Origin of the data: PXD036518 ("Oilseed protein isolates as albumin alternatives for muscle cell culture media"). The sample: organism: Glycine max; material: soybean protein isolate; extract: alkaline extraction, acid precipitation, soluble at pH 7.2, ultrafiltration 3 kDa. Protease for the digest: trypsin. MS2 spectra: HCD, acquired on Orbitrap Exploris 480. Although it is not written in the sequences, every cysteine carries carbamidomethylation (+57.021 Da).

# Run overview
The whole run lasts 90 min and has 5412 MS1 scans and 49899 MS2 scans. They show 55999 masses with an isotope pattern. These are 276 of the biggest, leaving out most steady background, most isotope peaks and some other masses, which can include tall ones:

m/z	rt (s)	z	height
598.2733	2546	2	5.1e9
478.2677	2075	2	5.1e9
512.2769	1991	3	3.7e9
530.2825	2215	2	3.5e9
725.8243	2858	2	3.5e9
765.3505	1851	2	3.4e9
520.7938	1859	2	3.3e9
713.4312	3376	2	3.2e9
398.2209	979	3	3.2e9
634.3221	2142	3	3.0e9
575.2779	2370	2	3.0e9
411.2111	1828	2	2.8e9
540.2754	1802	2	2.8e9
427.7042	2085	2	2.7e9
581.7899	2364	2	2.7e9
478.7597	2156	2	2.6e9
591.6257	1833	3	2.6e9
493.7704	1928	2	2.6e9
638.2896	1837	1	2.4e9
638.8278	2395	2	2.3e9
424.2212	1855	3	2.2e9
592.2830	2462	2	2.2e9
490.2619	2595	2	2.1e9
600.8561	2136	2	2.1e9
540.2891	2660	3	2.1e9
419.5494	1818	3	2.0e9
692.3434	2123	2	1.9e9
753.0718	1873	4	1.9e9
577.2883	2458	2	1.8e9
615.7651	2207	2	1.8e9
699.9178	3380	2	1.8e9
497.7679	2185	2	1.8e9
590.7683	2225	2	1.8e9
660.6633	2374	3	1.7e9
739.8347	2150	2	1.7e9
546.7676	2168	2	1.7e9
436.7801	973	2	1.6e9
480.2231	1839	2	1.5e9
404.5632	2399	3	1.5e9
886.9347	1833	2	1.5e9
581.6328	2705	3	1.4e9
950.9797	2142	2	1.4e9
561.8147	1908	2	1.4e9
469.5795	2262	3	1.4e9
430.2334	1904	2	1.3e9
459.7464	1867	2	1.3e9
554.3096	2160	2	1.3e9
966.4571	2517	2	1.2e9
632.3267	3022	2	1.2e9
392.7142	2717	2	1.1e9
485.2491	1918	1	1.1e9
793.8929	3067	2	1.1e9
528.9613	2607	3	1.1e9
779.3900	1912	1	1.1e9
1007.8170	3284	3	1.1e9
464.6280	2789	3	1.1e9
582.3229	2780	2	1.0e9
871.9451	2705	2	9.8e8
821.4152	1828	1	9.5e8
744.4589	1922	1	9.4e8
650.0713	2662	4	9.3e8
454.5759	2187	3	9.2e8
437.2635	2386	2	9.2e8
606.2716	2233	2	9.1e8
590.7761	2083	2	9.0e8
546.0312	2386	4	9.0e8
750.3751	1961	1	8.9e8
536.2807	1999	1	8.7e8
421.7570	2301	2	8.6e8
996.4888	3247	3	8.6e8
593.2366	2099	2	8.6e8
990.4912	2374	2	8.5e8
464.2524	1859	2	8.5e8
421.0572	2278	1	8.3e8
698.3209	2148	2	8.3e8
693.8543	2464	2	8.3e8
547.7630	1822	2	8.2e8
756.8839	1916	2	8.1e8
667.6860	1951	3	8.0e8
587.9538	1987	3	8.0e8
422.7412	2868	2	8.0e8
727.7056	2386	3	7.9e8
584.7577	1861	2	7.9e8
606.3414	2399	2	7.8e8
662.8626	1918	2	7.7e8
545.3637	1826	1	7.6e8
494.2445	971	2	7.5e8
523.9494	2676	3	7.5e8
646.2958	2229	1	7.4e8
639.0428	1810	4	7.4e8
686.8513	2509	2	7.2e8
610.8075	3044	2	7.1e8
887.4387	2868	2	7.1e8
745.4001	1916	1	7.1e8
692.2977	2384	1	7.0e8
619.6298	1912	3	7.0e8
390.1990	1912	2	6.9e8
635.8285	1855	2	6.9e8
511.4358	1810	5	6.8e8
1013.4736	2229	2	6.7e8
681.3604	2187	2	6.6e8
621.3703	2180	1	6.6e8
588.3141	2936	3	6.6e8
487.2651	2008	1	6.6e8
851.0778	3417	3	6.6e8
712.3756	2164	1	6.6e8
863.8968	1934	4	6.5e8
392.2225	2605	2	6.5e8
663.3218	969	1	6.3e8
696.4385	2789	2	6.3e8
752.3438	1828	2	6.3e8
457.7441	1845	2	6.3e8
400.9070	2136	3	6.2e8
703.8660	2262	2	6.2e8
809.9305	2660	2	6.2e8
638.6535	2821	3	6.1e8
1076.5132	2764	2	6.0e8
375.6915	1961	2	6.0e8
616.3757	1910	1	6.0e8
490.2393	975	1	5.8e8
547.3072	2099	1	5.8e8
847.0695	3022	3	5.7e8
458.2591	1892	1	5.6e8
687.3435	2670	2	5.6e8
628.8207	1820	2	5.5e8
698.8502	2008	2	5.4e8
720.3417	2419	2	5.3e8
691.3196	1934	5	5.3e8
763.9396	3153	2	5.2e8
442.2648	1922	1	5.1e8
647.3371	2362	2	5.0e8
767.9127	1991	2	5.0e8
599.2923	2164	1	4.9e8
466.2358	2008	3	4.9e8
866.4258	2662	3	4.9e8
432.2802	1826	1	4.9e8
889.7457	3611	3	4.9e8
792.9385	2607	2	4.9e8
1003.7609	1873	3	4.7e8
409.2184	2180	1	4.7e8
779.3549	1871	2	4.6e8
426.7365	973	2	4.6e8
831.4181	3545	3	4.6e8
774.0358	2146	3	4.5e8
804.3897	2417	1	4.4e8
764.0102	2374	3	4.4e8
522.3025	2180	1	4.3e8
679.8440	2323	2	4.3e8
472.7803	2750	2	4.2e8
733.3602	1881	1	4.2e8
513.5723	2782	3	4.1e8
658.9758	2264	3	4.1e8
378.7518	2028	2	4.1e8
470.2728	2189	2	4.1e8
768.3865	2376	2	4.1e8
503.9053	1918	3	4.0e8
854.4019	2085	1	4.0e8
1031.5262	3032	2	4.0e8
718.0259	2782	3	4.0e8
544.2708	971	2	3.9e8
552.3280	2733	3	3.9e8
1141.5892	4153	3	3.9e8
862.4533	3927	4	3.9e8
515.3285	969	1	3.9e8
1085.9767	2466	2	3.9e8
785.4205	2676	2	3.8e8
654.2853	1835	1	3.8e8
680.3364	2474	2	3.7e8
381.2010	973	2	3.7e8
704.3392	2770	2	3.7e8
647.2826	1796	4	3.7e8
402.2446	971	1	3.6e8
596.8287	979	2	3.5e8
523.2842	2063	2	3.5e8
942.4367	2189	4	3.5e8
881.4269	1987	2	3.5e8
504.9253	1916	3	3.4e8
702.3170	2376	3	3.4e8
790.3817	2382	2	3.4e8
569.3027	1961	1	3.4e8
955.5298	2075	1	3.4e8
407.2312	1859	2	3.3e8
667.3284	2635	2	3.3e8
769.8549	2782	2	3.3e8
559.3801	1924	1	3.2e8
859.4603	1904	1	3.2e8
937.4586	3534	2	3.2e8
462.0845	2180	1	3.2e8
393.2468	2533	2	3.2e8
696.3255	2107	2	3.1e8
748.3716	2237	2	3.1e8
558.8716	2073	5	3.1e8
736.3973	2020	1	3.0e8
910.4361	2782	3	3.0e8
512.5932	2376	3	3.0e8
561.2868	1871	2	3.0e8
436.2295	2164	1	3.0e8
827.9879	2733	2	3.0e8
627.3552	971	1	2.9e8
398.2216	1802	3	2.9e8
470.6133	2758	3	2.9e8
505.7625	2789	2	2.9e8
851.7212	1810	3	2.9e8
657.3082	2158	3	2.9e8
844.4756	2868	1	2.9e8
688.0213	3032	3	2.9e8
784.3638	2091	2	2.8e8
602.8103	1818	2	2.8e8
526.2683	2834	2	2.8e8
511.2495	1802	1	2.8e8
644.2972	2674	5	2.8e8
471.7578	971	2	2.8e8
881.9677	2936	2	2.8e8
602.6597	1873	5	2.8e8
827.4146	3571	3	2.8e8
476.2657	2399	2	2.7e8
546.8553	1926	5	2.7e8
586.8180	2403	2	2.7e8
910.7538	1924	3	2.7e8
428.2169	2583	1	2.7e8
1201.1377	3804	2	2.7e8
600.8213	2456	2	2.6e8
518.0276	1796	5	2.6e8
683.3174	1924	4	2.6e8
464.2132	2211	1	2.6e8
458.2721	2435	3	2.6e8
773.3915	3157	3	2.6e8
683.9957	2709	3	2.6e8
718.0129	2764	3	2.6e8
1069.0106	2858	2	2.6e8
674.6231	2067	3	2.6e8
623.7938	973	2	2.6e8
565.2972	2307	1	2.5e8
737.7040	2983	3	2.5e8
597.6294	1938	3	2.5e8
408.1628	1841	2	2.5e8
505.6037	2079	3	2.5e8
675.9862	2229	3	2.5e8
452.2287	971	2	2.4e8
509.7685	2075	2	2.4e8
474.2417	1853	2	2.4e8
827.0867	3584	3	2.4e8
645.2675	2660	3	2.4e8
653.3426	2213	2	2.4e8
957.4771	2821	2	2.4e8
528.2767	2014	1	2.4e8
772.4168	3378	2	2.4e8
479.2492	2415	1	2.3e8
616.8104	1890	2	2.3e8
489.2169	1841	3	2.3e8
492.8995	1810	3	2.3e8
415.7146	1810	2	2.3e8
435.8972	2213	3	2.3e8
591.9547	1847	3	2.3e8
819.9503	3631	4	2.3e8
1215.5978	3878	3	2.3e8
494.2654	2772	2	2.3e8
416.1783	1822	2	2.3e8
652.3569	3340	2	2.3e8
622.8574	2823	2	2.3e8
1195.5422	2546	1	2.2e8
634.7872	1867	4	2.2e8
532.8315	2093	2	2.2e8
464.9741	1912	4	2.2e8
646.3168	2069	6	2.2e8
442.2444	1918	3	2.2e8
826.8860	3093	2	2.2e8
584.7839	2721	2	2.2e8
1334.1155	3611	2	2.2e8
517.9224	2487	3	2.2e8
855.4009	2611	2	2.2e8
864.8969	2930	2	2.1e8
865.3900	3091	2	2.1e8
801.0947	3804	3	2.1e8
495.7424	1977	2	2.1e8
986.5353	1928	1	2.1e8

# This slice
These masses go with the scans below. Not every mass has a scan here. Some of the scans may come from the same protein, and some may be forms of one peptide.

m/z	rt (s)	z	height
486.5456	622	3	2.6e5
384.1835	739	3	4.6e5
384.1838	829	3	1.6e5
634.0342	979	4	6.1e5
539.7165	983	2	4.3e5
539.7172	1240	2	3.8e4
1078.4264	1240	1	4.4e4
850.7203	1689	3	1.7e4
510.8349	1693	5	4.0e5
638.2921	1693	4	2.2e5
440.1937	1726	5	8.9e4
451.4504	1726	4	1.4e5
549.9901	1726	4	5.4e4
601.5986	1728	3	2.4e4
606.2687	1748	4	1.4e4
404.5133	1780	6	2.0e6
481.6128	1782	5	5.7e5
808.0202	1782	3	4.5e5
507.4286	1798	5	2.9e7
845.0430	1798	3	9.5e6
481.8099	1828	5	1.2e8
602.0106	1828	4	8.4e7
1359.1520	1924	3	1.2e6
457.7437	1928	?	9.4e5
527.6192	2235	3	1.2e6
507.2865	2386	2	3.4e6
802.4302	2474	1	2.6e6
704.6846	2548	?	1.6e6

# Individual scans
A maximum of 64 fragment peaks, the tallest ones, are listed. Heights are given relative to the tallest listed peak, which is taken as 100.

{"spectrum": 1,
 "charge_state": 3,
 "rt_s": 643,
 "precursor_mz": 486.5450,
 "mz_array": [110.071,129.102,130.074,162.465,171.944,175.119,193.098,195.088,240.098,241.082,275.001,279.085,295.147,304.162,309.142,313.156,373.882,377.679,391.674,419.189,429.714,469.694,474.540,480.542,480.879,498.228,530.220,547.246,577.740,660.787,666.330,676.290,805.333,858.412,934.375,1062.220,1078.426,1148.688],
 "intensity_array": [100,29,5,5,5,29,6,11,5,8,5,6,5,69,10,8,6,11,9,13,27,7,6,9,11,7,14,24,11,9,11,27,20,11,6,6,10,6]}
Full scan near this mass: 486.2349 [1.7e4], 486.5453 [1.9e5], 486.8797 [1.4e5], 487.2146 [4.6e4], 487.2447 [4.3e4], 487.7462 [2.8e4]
Annotation:
175.119: y1 +R
304.162: y2 +E
419.189: y3 +D
547.246: y4 +Q
676.290: y5 +E
805.333: y6 +E
934.375: y7 +E
1078.426: y9 +GS
660.787: y12++ +GGK
195.088: b2 +HG
391.674: b8++
577.740: b11++ +EQD
530.220: y4-NH3
480.542: p-H2O+++
110.071: H immonium
480.879: p-H2O+++ iso1
Top hit: HGGKGSEEEQDER
Match probability: 99%
Other possibilities: none found
From: Beta-conglycinin alpha' subunit (CG-1, P11827)

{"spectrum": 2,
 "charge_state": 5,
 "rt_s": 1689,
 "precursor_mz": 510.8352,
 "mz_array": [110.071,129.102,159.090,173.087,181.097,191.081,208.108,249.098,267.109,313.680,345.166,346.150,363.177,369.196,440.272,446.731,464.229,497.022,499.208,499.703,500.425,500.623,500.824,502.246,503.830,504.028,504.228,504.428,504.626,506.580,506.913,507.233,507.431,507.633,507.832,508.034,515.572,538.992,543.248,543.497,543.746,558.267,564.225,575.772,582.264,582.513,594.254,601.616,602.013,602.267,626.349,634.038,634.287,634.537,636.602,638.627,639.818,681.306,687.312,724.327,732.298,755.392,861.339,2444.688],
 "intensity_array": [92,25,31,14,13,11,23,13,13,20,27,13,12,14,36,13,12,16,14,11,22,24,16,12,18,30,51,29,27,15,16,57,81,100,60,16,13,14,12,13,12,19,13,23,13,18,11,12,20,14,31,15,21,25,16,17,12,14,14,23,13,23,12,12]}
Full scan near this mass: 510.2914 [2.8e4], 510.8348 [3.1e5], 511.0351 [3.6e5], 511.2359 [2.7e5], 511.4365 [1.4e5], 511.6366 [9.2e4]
Annotation:
440.272: y3 +HRK
626.349: y4 +W
313.680: y4++
755.392: y5 +E
446.731: y6++ +H
575.772: y8++ +EE
639.818: y9++ +K
558.267: y12+++ +HEQ
687.312: y15+++ +EEE
363.177: b3 +QPH
129.102: y1-H2O
369.196: y5-H2O++
502.246: y7-H2O++
208.108: b2-H2O
345.166: b3-H2O
346.150: b3-NH3
173.087: b3-H2O++
602.267: b5-H2O
732.298: b6-NH3
861.339: b7-NH3
499.208: b8-H2O++
499.703: b8-NH3++
564.225: b9-NH3++
507.233: p-H2O^5
507.431: p-NH3^5
249.098: internal EH-H2O
267.109: internal EH
110.071: H immonium
159.090: W immonium
507.633: p-NH3^5 iso1
507.832: p-NH3^5 iso2
508.034: p-NH3^5 iso3
Top hit: QPHQEEEHEQKEEHEWHRK
Match probability: 99%
Other possibilities: none found
From: Beta-conglycinin alpha' subunit (CG-1, P11827)

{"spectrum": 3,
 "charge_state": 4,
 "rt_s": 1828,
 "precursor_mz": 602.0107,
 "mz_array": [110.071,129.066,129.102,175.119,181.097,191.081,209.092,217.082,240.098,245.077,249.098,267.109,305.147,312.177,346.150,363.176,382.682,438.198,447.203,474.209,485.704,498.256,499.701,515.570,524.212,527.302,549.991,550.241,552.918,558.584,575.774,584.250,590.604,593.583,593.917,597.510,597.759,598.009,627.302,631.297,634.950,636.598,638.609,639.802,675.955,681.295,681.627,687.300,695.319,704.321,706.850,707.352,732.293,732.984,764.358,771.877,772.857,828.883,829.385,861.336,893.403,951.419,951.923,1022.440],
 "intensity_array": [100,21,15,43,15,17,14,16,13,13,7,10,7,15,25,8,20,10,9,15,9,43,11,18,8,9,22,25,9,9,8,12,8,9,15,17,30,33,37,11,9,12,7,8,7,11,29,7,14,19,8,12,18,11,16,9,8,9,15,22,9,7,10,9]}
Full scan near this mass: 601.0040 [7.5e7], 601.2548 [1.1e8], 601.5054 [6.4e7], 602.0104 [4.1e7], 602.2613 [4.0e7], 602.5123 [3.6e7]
Annotation:
175.119: y1 +R
312.177: y2 +H
498.256: y3 +W
627.302: y4 +E
764.358: y5 +H
382.682: y5++
893.403: y6 +E
447.203: y6++
1022.440: y7 +E
575.774: y8++ +K
639.802: y9++ +Q
704.321: y10++ +E
772.857: y11++ +H
515.570: y11+++
558.584: y12+++ +E
687.300: y15+++ +QEE
732.984: y16+++ +H
549.991: y16++++
209.092: b2 +(-17.03)-QP
346.150: b3 +H
474.209: b4 +Q
732.293: b6 +EE
861.336: b7 +E
499.701: b8++ +H
593.583: b14+++
636.598: b15+++ +E
305.147: y4-H2O++
438.198: y6-H2O++
695.319: y10-H2O++
191.081: b2-H2O
181.097: a2
597.510: p-H2O++++
597.759: p-NH3++++
249.098: internal EH-H2O
267.109: internal EH
363.176: internal PHQ
524.212: internal HQEE
110.071: H immonium
550.241: y16++++ iso1
593.917: b14+++ iso1
598.009: p-NH3++++ iso1
Top hit: (-17.03)-QPHQEEEHEQKEEHEWHR
Match probability: 99%
Other possibilities: none found
From: Beta-conglycinin alpha' subunit (CG-1, P11827)

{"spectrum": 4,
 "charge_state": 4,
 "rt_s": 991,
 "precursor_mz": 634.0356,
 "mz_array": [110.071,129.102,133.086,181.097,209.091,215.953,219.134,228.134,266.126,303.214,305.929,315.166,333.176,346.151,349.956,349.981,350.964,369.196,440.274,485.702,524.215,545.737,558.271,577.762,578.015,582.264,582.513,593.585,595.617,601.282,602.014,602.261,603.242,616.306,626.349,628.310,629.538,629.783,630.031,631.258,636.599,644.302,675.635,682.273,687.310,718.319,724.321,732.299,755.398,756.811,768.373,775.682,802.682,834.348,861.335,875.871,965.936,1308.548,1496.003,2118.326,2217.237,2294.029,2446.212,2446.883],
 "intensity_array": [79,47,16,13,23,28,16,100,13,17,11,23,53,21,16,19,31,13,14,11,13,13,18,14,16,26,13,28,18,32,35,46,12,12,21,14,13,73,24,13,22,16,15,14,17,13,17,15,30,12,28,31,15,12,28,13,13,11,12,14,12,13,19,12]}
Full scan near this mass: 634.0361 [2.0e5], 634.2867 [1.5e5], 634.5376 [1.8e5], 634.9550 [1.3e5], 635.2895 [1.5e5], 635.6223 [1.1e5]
Relative to scan 2, the neutral mass is about 17.03 Da lighter. Shared peaks include scan 2's y3, y4, y5, y12+++ and y15+++. Shifted by that mass: scan 2's b3 to 346.151.
Annotation:
303.214: y2 +RK
440.274: y3 +H
626.349: y4 +W
755.398: y5 +E
768.373: y11++
558.271: y12+++ +H
601.282: y13+++ +E
965.936: y14++ +E
644.302: y14+++
687.310: y15+++ +E
775.682: y17+++ +HQ
209.091: b2 +(-17.03)-QP
346.151: b3 +H
603.242: b5 +QE
732.299: b6 +E
861.335: b7 +E
756.811: b12++
593.585: b14+++ +EH
636.599: b15+++ +E
129.102: y1-H2O
369.196: y5-H2O++
181.097: a2
629.538: p-H2O++++
629.783: p-NH3++++
266.126: internal HQ
110.071: H immonium
630.031: p-NH3++++ iso1
Top hit: (-17.03)-QPHQEEEHEQKEEHEWHRK
Match probability: 99%
Other possibilities: none found
From: Beta-conglycinin alpha' subunit (CG-1, P11827)

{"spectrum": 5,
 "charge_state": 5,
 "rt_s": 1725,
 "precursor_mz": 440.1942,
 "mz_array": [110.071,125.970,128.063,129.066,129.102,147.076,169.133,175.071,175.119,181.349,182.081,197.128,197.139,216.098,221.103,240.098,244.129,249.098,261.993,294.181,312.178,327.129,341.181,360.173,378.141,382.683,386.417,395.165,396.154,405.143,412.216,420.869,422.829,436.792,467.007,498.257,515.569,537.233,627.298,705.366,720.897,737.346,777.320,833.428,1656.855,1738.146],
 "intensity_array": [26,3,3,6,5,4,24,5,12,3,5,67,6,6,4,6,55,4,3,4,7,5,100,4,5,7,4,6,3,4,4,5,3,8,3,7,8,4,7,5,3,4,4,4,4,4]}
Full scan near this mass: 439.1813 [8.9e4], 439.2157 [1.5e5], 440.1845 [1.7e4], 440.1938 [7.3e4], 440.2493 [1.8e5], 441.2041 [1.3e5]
Compared with scan 3, the neutral mass is about 208.08 Da lighter. The peaks in common include that scan's y1, y2, y3, y4, y5++ and y11+++.
Annotation:
175.119: y1 +R
312.178: y2 +H
498.257: y3 +W
627.298: y4 +E
382.683: y5++ +H
515.569: y11+++
395.165: b3 +HQE
327.129: b5++ +EE
249.098: b2-NH3
378.141: b3-NH3
777.320: b12-NH3++
436.792: p-NH3^5
396.154: internal EEH
110.071: H immonium
Top hit: HQEEEHEQKEEHEWHR
Match probability: 90%
Other possibilities: none found
From: Beta-conglycinin alpha' subunit (CG-1, P11827)

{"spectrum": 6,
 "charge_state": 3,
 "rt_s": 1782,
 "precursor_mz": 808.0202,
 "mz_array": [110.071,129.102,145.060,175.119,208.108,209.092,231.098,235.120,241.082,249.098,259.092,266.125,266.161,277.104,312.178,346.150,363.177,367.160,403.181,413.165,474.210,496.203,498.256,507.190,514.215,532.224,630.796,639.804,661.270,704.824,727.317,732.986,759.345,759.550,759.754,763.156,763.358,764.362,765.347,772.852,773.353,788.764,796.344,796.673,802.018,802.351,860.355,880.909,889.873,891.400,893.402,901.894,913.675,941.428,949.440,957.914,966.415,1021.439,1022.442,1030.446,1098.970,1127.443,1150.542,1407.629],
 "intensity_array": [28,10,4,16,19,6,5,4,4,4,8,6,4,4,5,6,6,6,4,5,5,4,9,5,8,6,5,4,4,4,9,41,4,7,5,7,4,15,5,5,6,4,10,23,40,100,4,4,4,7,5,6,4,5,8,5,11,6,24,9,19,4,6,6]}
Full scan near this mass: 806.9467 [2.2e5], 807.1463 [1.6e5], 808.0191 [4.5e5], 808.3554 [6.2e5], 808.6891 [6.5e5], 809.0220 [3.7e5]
Compared with scan 3, this peptide measures about 17.03 Da heavier. The peaks in common include that scan's y2, y3, y5, y6, y7, y9++, y11++ and y16+++. Moved by the same mass: that scan's b3 to 363.177.
Annotation:
175.119: y1 +R
312.178: y2 +H
498.256: y3 +W
764.362: y5 +HE
893.402: y6 +E
1022.442: y7 +E
1150.542: y8 +K
639.804: y9++ +Q
1407.629: y10 +E
772.852: y11++ +H
901.894: y13++ +EE
966.415: y14++ +E
1030.446: y15++ +Q
1098.970: y16++ +H
732.986: y16+++
363.177: b3 +QPH
630.796: y9-H2O++
1021.439: y15-H2O++
208.108: b2-H2O
209.092: b2-NH3
346.150: b3-NH3
474.210: b4-NH3
860.355: b7-H2O
1127.443: b9-NH3
889.873: b14-NH3++
802.018: p-H2O+++
802.351: p-NH3+++
231.098: internal EE-CO
235.120: internal PH
241.082: internal EE-H2O
259.092: internal EE
266.125: internal HQ
110.071: H immonium
773.353: y11++ iso1
Top hit: QPHQEEEHEQKEEHEWHR
Match probability: 99%
Other possibilities: none found
From: Beta-conglycinin alpha' subunit (CG-1, P11827)

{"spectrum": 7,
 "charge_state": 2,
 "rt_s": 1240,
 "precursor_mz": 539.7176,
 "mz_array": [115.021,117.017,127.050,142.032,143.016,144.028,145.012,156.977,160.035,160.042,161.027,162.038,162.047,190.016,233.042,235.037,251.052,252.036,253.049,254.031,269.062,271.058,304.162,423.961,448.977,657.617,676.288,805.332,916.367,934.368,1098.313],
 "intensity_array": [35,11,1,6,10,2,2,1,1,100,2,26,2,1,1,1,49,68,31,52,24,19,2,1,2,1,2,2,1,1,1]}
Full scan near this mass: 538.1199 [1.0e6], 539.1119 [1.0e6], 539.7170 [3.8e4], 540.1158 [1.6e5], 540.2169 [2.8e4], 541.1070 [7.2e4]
Compared with scan 1, the neutral mass is about 379.19 Da lighter. The peaks in common include that scan's y2, y5, y6 and y7.
Annotation:
304.162: y2 +ER
676.288: y5 +EQD
805.332: y6 +E
934.368: y7 +E
916.367: y7-H2O
127.050: b2-H2O
Top hit: GSEEEQDER
Match probability: 90%
Other possibilities: none found
From: Beta-conglycinin alpha' subunit (CG-1, P11827)

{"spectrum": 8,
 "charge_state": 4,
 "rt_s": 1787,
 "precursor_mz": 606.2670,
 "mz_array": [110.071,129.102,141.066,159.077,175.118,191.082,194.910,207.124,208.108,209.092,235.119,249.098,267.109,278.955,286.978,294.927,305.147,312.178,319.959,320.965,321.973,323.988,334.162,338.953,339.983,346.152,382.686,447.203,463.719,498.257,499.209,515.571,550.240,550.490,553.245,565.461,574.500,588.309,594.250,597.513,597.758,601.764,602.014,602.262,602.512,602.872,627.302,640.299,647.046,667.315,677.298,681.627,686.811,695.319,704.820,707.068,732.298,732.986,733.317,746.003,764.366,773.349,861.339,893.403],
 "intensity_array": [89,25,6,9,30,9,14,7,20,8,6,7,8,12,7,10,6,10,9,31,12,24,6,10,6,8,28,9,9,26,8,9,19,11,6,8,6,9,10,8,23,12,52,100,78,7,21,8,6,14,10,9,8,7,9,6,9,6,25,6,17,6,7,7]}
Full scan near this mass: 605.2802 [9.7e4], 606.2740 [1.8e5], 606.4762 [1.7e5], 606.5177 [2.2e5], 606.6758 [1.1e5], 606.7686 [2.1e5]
The same neutral mass as scan 6, at another charge and at about the same time. Shared peaks include that scan's y1, y2, y3, y5, y6 and y16+++.
Annotation:
175.118: y1 +R
312.178: y2 +H
498.257: y3 +W
627.302: y4 +E
764.366: y5 +H
382.686: y5++
893.403: y6 +E
447.203: y6++
515.571: y11+++
732.986: y16+++
305.147: y4-H2O++
695.319: y10-H2O++
208.108: b2-H2O
209.092: b2-NH3
346.152: b3-NH3
602.262: b5-H2O
732.298: b6-NH3
861.339: b7-NH3
499.209: b8-H2O++
601.764: p-H2O++++
602.014: p-NH3++++
207.124: internal PH-CO
235.119: internal PH
249.098: internal EH-H2O
267.109: internal EH
110.071: H immonium
Top hit: QPHQEEEHEQKEEHEWHR
Match probability: 90%
Other possibilities: none found
From: Beta-conglycinin alpha' subunit (CG-1, P11827)

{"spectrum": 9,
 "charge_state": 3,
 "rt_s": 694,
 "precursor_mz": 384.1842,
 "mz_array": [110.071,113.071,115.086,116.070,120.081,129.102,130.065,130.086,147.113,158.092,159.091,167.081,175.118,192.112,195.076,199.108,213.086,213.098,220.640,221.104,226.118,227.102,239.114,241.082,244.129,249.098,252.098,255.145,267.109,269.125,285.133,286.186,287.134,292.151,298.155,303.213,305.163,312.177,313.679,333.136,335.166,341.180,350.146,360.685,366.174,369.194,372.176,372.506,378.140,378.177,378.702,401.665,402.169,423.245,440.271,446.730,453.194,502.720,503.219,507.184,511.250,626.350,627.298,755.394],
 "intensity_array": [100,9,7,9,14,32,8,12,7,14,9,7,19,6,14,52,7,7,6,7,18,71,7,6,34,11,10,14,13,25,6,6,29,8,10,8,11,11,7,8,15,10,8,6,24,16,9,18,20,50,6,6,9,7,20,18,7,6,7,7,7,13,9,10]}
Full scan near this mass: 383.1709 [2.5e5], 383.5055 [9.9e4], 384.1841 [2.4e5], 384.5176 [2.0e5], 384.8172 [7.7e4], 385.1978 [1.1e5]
Compared with scan 2, the neutral mass is about 1399.61 Da lighter. Recurring here: that scan's y3, y4, y4++, y5 and y6++.
Annotation:
147.113: y1 +K
303.213: y2 +R
440.271: y3 +H
220.640: y3++
626.350: y4 +W
313.679: y4++
755.394: y5 +E
446.730: y6++ +H
298.155: y6+++
511.250: y7++ +E
502.720: b7++
129.102: y1-H2O
130.086: y1-NH3
286.186: y2-NH3
423.245: y3-NH3
305.163: y4-NH3++
369.194: y5-H2O++
241.082: b2-H2O
378.140: b3-H2O
507.184: b4-H2O
378.177: p-H2O+++
110.071: H immonium
159.091: W immonium
503.219: b7++ iso1
Top hit: EEHEWHRK
Match probability: 99%
Other possibilities: none found
From: Beta-conglycinin alpha' subunit (CG-1, P11827)

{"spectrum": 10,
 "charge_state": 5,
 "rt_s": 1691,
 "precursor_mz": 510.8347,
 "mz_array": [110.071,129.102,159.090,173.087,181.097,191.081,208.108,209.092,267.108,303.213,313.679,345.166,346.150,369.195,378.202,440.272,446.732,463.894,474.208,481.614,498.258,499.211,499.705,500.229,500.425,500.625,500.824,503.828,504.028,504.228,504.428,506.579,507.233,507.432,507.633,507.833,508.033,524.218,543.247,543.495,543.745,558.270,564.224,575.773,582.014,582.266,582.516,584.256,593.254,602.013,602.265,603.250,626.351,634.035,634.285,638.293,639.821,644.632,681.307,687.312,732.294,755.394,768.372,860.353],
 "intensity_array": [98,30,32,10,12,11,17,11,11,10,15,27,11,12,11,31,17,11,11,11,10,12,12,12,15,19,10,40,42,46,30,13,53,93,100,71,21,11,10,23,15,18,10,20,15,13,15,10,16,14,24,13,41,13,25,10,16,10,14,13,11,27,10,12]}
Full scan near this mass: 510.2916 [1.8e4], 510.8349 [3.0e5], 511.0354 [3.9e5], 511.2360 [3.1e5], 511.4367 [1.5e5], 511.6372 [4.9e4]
The same precursor as scan 2 and at about the same time. Recurring here: that scan's y4, y4++, y5, y6++, y8++, y9++, y12+++ and y15+++.
Annotation:
303.213: y2 +RK
440.272: y3 +H
626.351: y4 +W
313.679: y4++
755.394: y5 +E
378.202: y5++
446.732: y6++ +H
575.773: y8++ +EE
639.821: y9++ +K
768.372: y11++ +EQ
558.270: y12+++ +H
687.312: y15+++ +EEE
129.102: y1-H2O
369.195: y5-H2O++
208.108: b2-H2O
209.092: b2-NH3
345.166: b3-H2O
346.150: b3-NH3
173.087: b3-H2O++
474.208: b4-NH3
602.265: b5-H2O
603.250: b5-NH3
732.294: b6-NH3
860.353: b7-H2O
499.211: b8-H2O++
499.705: b8-NH3++
564.224: b9-NH3++
507.233: p-H2O^5
507.432: p-NH3^5
638.293: p++++
267.108: internal EH
110.071: H immonium
159.090: W immonium
507.633: p-NH3^5 iso1
507.833: p-NH3^5 iso2
508.033: p-NH3^5 iso3
Top hit: QPHQEEEHEQKEEHEWHRK
Match probability: 99%
Other possibilities: none found
From: Beta-conglycinin alpha' subunit (CG-1, P11827)

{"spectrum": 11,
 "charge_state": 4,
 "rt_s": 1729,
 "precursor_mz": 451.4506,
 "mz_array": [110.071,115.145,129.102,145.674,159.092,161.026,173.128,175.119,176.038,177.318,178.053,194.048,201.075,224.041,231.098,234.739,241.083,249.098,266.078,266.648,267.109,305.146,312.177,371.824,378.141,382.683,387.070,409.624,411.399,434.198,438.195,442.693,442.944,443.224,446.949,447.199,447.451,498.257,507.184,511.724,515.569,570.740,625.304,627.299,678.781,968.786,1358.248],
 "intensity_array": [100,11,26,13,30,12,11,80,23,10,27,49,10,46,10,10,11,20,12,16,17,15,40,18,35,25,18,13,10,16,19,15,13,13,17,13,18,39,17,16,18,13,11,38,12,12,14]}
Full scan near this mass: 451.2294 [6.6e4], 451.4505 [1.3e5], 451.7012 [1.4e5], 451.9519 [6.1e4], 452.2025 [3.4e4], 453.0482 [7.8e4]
Relative to scan 5, this peptide measures about 394.16 Da lighter. The two peak together, so the shorter may have broken off the longer in the ion source. Recurring here: that scan's y1, y2, y3, y4, y5++ and y11+++.
Annotation:
175.119: y1 +R
312.177: y2 +H
498.257: y3 +W
627.299: y4 +E
382.683: y5++ +H
447.199: y6++ +E
511.724: y7++ +E
515.569: y11+++
305.146: y4-H2O++
438.195: y6-H2O++
241.083: b2-H2O
378.141: b3-H2O
507.184: b4-H2O
231.098: a2
446.949: p-H2O++++
249.098: internal EH-H2O
267.109: internal EH
110.071: H immonium
159.092: W immonium
Top hit: EEHEQKEEHEWHR
Match probability: 99%
Other possibilities: none found
From: Beta-conglycinin alpha' subunit (CG-1, P11827)

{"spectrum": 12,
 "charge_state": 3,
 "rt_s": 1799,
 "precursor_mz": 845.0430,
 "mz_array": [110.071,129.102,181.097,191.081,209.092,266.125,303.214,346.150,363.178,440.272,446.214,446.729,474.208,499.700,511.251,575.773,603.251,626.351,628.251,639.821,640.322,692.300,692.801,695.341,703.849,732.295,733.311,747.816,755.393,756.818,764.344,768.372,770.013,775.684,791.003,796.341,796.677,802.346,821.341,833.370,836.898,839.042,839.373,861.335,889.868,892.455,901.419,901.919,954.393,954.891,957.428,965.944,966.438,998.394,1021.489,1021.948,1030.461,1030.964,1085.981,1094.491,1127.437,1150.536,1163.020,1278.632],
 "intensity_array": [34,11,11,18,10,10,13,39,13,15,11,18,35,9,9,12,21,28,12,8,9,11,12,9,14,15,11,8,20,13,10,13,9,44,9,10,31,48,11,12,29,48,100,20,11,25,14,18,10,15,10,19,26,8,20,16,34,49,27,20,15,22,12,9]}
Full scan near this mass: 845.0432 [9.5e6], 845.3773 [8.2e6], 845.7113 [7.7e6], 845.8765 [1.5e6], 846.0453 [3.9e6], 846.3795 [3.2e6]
The same neutral mass as scan 4, at another charge, but 13 min later. Recurring here: that scan's b12++, y2, y3, y4, y5, y11++, y14++ and y17+++.
Annotation:
303.214: y2 +RK
440.272: y3 +H
626.351: y4 +W
755.393: y5 +E
892.455: y6 +H
446.729: y6++
1021.489: y7 +E
511.251: y7++
1150.536: y8 +E
575.773: y8++
1278.632: y9 +K
639.821: y9++
703.849: y10++ +Q
768.372: y11++ +E
836.898: y12++ +H
901.419: y13++ +E
965.944: y14++ +E
1030.461: y15++ +E
1094.491: y16++ +Q
1163.020: y17++ +H
775.684: y17+++
209.092: b2 +(-17.03)-QP
346.150: b3 +H
474.208: b4 +Q
603.251: b5 +E
732.295: b6 +E
861.335: b7 +E
998.394: b8 +H
499.700: b8++
1127.437: b9 +E
628.251: b10++ +Q
692.300: b11++ +K
756.818: b12++ +E
821.341: b13++ +E
889.868: b14++ +H
954.393: b15++ +E
129.102: y1-H2O
695.341: y10-NH3++
957.428: y14-NH3++
1021.948: y15-NH3++
1085.981: y16-NH3++
191.081: b2-H2O
747.816: b12-H2O++
181.097: a2
446.214: a4
839.042: p-H2O+++
839.373: p-NH3+++
266.125: internal HQ
363.178: internal PHQ
110.071: H immonium
640.322: y9++ iso1
692.801: b11++ iso1
901.919: y13++ iso1
954.891: b15++ iso1
966.438: y14++ iso1
1030.964: y15++ iso1
Top hit: (-17.03)-QPHQEEEHEQKEEHEWHRK
Match probability: 99%
Other possibilities: none found
From: Beta-conglycinin alpha' subunit (CG-1, P11827)

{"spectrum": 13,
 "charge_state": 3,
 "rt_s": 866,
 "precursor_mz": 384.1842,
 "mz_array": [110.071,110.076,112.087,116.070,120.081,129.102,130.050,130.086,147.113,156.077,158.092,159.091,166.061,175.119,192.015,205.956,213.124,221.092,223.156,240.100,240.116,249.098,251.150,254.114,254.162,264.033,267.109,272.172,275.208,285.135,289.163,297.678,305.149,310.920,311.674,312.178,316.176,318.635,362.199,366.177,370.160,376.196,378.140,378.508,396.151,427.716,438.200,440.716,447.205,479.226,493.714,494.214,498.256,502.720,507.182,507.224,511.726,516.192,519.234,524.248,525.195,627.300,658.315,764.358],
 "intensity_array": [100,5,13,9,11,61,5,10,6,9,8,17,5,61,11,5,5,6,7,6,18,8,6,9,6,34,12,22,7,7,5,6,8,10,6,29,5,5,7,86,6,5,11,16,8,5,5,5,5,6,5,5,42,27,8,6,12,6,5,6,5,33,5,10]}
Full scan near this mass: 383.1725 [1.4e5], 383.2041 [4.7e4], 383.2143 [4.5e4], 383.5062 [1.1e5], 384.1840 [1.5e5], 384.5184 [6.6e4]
Compared with scan 11, the neutral mass is about 652.24 Da lighter. Recurring here: scan 11's y1, y2, y3, y4, y6++ and y7++.
Annotation:
175.119: y1 +R
312.178: y2 +H
498.256: y3 +W
627.300: y4 +E
764.358: y5 +H
447.205: y6++ +E
511.726: y7++ +E
524.248: b4
158.092: y1-NH3
305.149: y4-H2O++
438.200: y6-H2O++
502.720: y7-H2O++
370.160: b3-NH3
507.224: b4-NH3
254.114: b4-NH3++
318.635: b5-NH3++
378.508: p-NH3+++
249.098: internal EH-H2O
267.109: internal EH
378.140: internal EEH-H2O
396.151: internal EEH
525.195: internal EEHE
110.071: H immonium
112.087: R-NH3 immonium
159.091: W immonium
Top hit: KEEHEWHR
Match probability: 99%
Other possibilities: none found
From: Beta-conglycinin alpha' subunit (CG-1, P11827)

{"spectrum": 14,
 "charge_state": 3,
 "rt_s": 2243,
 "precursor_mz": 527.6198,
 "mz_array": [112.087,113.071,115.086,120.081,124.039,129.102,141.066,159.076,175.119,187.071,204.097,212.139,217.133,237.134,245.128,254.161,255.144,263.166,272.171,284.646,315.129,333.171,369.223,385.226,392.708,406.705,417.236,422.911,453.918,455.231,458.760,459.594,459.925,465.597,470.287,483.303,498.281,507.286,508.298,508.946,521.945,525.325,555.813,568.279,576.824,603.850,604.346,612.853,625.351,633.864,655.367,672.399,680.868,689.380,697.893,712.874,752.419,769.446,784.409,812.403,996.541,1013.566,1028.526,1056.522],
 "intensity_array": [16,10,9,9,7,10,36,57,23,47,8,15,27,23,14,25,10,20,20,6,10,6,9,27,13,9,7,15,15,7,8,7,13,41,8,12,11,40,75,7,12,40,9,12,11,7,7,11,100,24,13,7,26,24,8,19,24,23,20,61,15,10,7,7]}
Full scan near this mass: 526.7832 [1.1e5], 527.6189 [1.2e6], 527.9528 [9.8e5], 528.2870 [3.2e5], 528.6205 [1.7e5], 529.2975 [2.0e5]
Annotation:
175.119: y1 +R
272.171: y2 +P
525.325: y4 +PR
263.166: y4++
672.399: y5 +F
769.446: y6 +P
385.226: y6++
458.760: y7++ +F
1013.566: y8 +P
507.286: y8++
633.864: y10++ +PR
422.911: y10+++
697.893: y11++ +Q
465.597: y11+++
187.071: b2 +GE
315.129: b3 +Q
568.279: b5 +PR
284.646: b5++
333.171: b6++ +P
812.403: b7 +F
406.705: b7++
455.231: b8++ +P
1056.522: b9 +F
254.161: y2-H2O
255.144: y2-NH3
508.298: y4-NH3
655.367: y5-NH3
752.419: y6-NH3
996.541: y8-NH3
576.824: y9-NH3++
625.351: y10-NH3++
689.380: y11-NH3++
159.076: a2
784.409: a7
1028.526: a9
521.945: p-NH3+++
217.133: internal PF-CO
245.128: internal PF
498.281: internal PRPF
112.087: R-NH3 immonium
120.081: F immonium
Top hit: GEQPRPFPFPRPR
Match probability: 99%
Other possibilities: none found
From: Beta-conglycinin alpha' subunit (CG-1, P11827)

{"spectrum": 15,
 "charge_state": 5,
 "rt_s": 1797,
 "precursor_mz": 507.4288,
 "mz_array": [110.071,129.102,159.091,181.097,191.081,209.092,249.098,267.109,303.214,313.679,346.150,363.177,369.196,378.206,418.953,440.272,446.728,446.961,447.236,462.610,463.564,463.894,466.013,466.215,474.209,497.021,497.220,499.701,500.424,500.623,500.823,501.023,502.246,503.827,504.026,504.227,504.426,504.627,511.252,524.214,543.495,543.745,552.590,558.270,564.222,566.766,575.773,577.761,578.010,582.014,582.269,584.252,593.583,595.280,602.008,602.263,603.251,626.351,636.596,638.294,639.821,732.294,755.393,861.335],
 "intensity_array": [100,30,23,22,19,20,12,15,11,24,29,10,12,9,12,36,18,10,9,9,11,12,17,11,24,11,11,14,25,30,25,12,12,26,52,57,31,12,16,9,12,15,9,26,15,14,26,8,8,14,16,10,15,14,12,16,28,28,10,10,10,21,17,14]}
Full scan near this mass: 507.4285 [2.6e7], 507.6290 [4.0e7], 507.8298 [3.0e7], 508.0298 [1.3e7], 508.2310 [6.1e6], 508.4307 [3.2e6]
The same neutral mass as scan 12, at another charge and at about the same time. Shared peaks include scan 12's y2, y3, y4, y5, y6++, y7++, y8++ and y9++.
Annotation:
303.214: y2 +RK
440.272: y3 +H
626.351: y4 +W
313.679: y4++
755.393: y5 +E
446.728: y6++ +H
511.252: y7++ +E
575.773: y8++ +E
639.821: y9++ +K
558.270: y12+++ +HEQ
209.092: b2 +(-17.03)-QP
346.150: b3 +H
474.209: b4 +Q
603.251: b5 +E
732.294: b6 +E
861.335: b7 +E
499.701: b8++ +H
564.222: b9++ +E
593.583: b14+++
636.596: b15+++ +E
129.102: y1-H2O
369.196: y5-H2O++
502.246: y7-H2O++
566.766: y8-H2O++
191.081: b2-H2O
181.097: a2
503.827: p-H2O^5
504.026: p-NH3^5
249.098: internal EH-H2O
267.109: internal EH
363.177: internal PHQ
110.071: H immonium
159.091: W immonium
504.227: p-NH3^5 iso1
504.426: p-NH3^5 iso2
504.627: p-NH3^5 iso3
Top hit: (-17.03)-QPHQEEEHEQKEEHEWHRK
Match probability: 99%
Other possibilities: none found
From: Beta-conglycinin alpha' subunit (CG-1, P11827)

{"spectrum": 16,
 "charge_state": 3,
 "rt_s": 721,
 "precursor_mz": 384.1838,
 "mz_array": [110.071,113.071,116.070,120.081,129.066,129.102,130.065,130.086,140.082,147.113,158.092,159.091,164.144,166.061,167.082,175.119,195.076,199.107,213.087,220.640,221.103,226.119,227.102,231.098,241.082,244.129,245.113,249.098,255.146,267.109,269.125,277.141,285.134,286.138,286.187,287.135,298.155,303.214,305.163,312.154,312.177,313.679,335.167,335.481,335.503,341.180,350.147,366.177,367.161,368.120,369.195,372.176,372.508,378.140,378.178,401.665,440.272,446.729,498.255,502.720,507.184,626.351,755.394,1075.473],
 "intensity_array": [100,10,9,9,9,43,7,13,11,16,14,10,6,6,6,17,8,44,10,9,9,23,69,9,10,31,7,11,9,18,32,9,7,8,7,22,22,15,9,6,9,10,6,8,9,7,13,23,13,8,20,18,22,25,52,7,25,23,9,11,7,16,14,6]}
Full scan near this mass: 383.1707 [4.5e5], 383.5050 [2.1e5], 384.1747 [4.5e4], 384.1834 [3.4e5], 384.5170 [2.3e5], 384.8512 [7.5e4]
The same precursor as scan 9 and at about the same time. Recurring here: scan 9's y2, y3, y3++, y4, y4++, y5, y6++ and y6+++.
Annotation:
147.113: y1 +K
303.214: y2 +R
440.272: y3 +H
220.640: y3++
626.351: y4 +W
313.679: y4++
755.394: y5 +E
446.729: y6++ +H
298.155: y6+++
502.720: b7++
129.102: y1-H2O
130.086: y1-NH3
286.187: y2-NH3
305.163: y4-NH3++
369.195: y5-H2O++
241.082: b2-H2O
378.140: b3-H2O
507.184: b4-H2O
231.098: a2
378.178: p-H2O+++
110.071: H immonium
159.091: W immonium
Top hit: EEHEWHRK
Match probability: 99%
Other possibilities: none found
From: Beta-conglycinin alpha' subunit (CG-1, P11827)

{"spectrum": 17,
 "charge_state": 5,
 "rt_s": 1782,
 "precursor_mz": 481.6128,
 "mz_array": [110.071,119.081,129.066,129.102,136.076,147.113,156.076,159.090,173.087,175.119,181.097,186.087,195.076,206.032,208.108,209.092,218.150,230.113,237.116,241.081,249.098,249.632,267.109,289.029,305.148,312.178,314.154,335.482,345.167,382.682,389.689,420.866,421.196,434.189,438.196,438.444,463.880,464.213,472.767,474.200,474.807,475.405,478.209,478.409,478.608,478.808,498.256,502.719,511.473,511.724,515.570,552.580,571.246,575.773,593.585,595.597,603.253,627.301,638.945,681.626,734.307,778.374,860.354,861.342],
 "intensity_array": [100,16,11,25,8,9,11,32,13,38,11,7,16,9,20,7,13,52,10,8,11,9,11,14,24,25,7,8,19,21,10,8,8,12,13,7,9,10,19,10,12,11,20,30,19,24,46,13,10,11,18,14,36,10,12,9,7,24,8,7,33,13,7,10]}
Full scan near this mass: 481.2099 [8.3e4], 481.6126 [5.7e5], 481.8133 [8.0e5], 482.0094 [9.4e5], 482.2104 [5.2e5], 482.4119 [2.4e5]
Annotation: -
Top hit: unknown

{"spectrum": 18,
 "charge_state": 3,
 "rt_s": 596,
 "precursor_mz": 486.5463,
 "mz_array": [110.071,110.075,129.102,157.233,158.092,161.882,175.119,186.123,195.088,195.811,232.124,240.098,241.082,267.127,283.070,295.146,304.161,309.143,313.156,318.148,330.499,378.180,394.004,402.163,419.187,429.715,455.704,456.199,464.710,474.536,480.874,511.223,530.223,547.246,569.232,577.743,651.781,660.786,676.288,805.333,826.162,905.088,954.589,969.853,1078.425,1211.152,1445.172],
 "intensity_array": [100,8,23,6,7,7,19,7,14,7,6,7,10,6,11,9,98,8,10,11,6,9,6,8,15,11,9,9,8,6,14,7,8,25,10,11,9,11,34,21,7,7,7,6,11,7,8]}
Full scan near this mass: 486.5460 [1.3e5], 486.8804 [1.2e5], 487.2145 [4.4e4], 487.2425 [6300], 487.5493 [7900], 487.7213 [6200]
The same precursor as scan 1. The peaks in common include that scan's y1, y2, y3, y4, y5, y6, y9 and y12++.
Annotation:
175.119: y1 +R
304.161: y2 +E
419.187: y3 +D
547.246: y4 +Q
676.288: y5 +E
805.333: y6 +E
1078.425: y9 +GSE
660.786: y12++ +GGK
195.088: b2 +HG
456.199: b9++
577.743: b11++ +QD
158.092: y1-NH3
402.163: y3-NH3
530.223: y4-NH3
651.781: y12-H2O++
318.148: b7-H2O++
511.223: b10-H2O++
480.874: p-NH3+++
186.123: internal GK
110.071: H immonium
Top hit: HGGKGSEEEQDER
Match probability: 99%
Other possibilities: none found
From: Beta-conglycinin alpha' subunit (CG-1, P11827)

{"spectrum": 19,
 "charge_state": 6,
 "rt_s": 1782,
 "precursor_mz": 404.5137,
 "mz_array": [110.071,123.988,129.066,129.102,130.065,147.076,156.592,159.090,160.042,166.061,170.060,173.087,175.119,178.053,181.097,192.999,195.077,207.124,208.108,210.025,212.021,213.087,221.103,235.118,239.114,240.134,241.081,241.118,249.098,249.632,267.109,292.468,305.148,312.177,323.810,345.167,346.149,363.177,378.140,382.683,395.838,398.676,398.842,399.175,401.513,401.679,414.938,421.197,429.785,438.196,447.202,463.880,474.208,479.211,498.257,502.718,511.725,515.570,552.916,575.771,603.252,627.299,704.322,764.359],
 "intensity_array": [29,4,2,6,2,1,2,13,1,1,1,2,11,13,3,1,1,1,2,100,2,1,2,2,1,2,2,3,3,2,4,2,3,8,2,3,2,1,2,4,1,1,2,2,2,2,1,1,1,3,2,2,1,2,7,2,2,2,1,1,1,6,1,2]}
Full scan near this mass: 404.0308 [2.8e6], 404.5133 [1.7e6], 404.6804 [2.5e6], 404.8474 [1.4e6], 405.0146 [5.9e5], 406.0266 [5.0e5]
Same neutral mass as scan 6, at another charge and at about the same time. Shared peaks include that scan's b3, y1, y2, y3 and y5.
Annotation:
175.119: y1 +R
312.177: y2 +H
156.592: y2++
498.257: y3 +W
249.632: y3++
627.299: y4 +E
764.359: y5 +H
382.683: y5++
447.202: y6++ +E
511.725: y7++ +E
575.771: y8++ +K
704.322: y10++ +EQ
515.570: y11+++ +H
363.177: b3 +QPH
241.118: y3-NH3++
305.148: y4-H2O++
438.196: y6-H2O++
502.718: y7-H2O++
208.108: b2-H2O
345.167: b3-H2O
346.149: b3-NH3
173.087: b3-H2O++
474.208: b4-NH3
603.252: b5-NH3
401.513: p-H2O^6
401.679: p-NH3^6
207.124: internal PH-CO
235.118: internal PH
239.114: internal EH-CO
249.098: internal EH-H2O
267.109: internal EH
110.071: H immonium
159.090: W immonium
Top hit: QPHQEEEHEQKEEHEWHR
Match probability: 99%
Other possibilities: none found
From: Beta-conglycinin alpha' subunit (CG-1, P11827)

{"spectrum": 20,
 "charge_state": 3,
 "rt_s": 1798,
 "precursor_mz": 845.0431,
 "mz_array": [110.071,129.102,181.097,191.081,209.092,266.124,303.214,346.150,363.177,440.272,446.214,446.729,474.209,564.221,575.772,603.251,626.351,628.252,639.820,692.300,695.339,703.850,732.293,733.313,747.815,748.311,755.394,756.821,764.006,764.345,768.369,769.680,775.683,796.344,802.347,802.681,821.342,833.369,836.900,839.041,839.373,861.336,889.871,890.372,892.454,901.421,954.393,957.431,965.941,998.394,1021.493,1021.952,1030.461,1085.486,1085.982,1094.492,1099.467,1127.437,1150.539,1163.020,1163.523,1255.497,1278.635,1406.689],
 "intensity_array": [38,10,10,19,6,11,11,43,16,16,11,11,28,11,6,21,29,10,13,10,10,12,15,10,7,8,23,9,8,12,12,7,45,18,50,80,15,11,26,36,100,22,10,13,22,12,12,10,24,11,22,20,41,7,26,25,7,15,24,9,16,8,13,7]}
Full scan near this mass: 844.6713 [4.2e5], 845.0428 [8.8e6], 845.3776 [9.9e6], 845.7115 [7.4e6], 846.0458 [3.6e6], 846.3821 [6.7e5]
Same neutral mass as scan 15, in a different charge state and at about the same time. The peaks in common include scan 15's b9++, y2, y3, y4, y5, y6++, y8++ and y9++.
Annotation:
303.214: y2 +RK
440.272: y3 +H
626.351: y4 +W
755.394: y5 +E
892.454: y6 +H
446.729: y6++
1021.493: y7 +E
1150.539: y8 +E
575.772: y8++
1278.635: y9 +K
639.820: y9++
1406.689: y10 +Q
703.850: y10++
768.369: y11++ +E
836.900: y12++ +H
901.421: y13++ +E
965.941: y14++ +E
1030.461: y15++ +E
1094.492: y16++ +Q
1163.020: y17++ +H
775.683: y17+++
209.092: b2 +(-17.03)-QP
346.150: b3 +H
474.209: b4 +Q
603.251: b5 +E
732.293: b6 +E
861.336: b7 +E
998.394: b8 +H
1127.437: b9 +E
564.221: b9++
1255.497: b10 +Q
628.252: b10++
692.300: b11++ +K
756.821: b12++ +E
821.342: b13++ +E
889.871: b14++ +H
954.393: b15++ +E
129.102: y1-H2O
695.339: y10-NH3++
957.431: y14-NH3++
1021.952: y15-NH3++
1085.486: y16-H2O++
1085.982: y16-NH3++
191.081: b2-H2O
747.815: b12-H2O++
748.311: b12-NH3++
181.097: a2
446.214: a4
839.041: p-H2O+++
839.373: p-NH3+++
266.124: internal HQ
363.177: internal PHQ
110.071: H immonium
890.372: b14++ iso1
1163.523: y17++ iso1
Top hit: (-17.03)-QPHQEEEHEQKEEHEWHRK
Match probability: 99%
Other possibilities: none found
From: Beta-conglycinin alpha' subunit (CG-1, P11827)

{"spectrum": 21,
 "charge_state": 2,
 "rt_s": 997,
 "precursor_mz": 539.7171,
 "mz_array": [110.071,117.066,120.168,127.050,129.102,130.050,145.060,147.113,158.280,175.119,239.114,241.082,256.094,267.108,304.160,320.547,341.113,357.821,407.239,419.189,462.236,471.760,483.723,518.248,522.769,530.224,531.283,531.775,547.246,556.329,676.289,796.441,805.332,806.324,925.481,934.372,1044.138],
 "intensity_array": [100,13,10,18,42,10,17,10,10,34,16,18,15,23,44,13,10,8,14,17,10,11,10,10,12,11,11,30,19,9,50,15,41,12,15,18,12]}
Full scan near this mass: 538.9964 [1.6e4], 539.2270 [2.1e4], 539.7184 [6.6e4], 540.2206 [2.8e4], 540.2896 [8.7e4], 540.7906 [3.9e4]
The same precursor as scan 7, but 4 min earlier. The peaks in common include that scan's y2, y5, y6 and y7.
Annotation:
175.119: y1 +R
304.160: y2 +E
419.189: y3 +D
547.246: y4 +Q
676.289: y5 +E
805.332: y6 +E
934.372: y7 +E
145.060: b2 +GS
530.224: y4-NH3
127.050: b2-H2O
256.094: b3-H2O
117.066: a2
Top hit: GSEEEQDER
Match probability: 99%
Other possibilities: none found
From: Beta-conglycinin alpha' subunit (CG-1, P11827)

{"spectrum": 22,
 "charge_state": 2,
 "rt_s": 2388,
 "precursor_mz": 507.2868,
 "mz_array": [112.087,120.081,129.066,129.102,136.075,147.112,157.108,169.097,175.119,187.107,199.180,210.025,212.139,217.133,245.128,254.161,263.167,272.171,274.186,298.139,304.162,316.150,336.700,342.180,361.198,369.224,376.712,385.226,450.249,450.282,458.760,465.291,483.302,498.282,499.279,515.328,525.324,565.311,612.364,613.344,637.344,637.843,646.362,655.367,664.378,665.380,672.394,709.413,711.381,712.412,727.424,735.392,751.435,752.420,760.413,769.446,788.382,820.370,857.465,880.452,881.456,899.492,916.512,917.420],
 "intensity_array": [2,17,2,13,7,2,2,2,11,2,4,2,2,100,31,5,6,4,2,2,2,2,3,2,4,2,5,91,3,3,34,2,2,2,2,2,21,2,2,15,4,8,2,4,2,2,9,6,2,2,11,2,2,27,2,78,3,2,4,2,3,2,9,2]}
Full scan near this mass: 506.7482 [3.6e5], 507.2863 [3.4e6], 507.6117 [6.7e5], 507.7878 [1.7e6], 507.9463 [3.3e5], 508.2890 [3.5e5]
Compared with scan 14, this peptide measures about 567.28 Da lighter. Recurring here: scan 14's y1, y2, y4, y4++, y5, y6, y6++ and y7++. Moved by the same mass: scan 14's b7 to 245.128 (b2 here).
Annotation:
175.119: y1 +R
272.171: y2 +P
525.324: y4 +PR
263.167: y4++
672.394: y5 +F
336.700: y5++
769.446: y6 +P
385.226: y6++
916.512: y7 +F
458.760: y7++
245.128: b2 +PF
342.180: b3 +P
157.108: y1-H2O
254.161: y2-H2O
655.367: y5-NH3
752.420: y6-NH3
376.712: y6-NH3++
899.492: y7-NH3
450.249: y7-NH3++
217.133: a2
498.282: p-H2O++
112.087: R-NH3 immonium
120.081: F immonium
Top hit: PFPFPRPR
Match probability: 99%
Other possibilities: none found
From: Beta-conglycinin alpha' subunit (CG-1, P11827)

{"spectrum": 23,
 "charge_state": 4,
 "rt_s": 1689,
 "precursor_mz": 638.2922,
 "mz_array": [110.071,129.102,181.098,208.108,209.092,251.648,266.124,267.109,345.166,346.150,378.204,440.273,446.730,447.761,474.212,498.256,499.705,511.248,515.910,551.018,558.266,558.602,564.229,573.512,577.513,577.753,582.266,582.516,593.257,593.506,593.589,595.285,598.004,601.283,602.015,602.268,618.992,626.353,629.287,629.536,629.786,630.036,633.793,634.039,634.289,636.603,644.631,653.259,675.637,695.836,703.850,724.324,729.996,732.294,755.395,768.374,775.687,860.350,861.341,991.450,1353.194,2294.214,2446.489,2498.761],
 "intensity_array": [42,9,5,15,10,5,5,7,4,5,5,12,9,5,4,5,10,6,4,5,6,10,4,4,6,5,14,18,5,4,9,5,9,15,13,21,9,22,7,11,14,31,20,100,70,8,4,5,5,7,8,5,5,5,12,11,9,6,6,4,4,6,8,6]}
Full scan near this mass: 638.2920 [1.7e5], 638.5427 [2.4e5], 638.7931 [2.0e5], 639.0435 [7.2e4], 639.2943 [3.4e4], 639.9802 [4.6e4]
The same neutral mass as scan 2, in a different charge state and at about the same time. Recurring here: that scan's y3, y4, y5, y6++ and y12+++.
Annotation:
440.273: y3 +HRK
626.353: y4 +W
755.395: y5 +E
378.204: y5++
446.730: y6++ +H
511.248: y7++ +E
703.850: y10++ +QKE
768.374: y11++ +E
558.266: y12+++ +H
601.283: y13+++ +E
729.996: y16+++ +QEE
775.687: y17+++ +H
129.102: y1-H2O
208.108: b2-H2O
209.092: b2-NH3
345.166: b3-H2O
346.150: b3-NH3
474.212: b4-NH3
602.268: b5-H2O
732.294: b6-NH3
860.350: b7-H2O
861.341: b7-NH3
499.705: b8-NH3++
564.229: b9-NH3++
633.793: p-H2O++++
634.039: p-NH3++++
266.124: internal HQ
267.109: internal EH
110.071: H immonium
558.602: y12+++ iso1
634.289: p-NH3++++ iso1
Top hit: QPHQEEEHEQKEEHEWHRK
Match probability: 99%
Other possibilities: none found
From: Beta-conglycinin alpha' subunit (CG-1, P11827)

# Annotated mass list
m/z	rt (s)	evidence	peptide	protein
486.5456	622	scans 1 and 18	HGGKGSEEEQDER	CG-1
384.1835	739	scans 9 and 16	EEHEWHRK	CG-1
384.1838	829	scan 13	KEEHEWHR	CG-1
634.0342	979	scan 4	(-17.03)-QPHQEEEHEQKEEHEWHRK	CG-1
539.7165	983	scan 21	GSEEEQDER	CG-1
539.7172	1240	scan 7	GSEEEQDER	CG-1
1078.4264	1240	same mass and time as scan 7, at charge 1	GSEEEQDER	CG-1
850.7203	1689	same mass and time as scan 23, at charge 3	QPHQEEEHEQKEEHEWHRK	CG-1
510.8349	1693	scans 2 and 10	QPHQEEEHEQKEEHEWHRK	CG-1
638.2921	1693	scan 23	QPHQEEEHEQKEEHEWHRK	CG-1
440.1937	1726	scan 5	HQEEEHEQKEEHEWHR	CG-1
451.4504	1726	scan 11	EEHEQKEEHEWHR	CG-1
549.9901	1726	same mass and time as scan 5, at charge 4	HQEEEHEQKEEHEWHR	CG-1
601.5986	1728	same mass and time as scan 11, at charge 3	EEHEQKEEHEWHR	CG-1
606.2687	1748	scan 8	QPHQEEEHEQKEEHEWHR	CG-1
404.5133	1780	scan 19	QPHQEEEHEQKEEHEWHR	CG-1
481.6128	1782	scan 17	unknown	-
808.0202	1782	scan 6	QPHQEEEHEQKEEHEWHR	CG-1
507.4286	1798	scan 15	(-17.03)-QPHQEEEHEQKEEHEWHRK	CG-1
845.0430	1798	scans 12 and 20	(-17.03)-QPHQEEEHEQKEEHEWHRK	CG-1
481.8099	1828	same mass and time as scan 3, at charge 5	(-17.03)-QPHQEEEHEQKEEHEWHR	CG-1
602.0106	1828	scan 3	(-17.03)-QPHQEEEHEQKEEHEWHR	CG-1
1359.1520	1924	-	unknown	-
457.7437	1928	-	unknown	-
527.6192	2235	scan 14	GEQPRPFPFPRPR	CG-1
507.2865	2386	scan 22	PFPFPRPR	CG-1
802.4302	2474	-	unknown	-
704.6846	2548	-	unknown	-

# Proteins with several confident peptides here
- Scans 1, 2, 3, 4, 5, 6, 7, 8, 9, 10, 11, 12, 13, 14, 15, 16, 18, 19, 20, 21, 22 and 23: 10 peptides of Beta-conglycinin alpha' subunit (CG-1, P11827). These scans cover residues 97-128 and 132-144 of its 621 residues.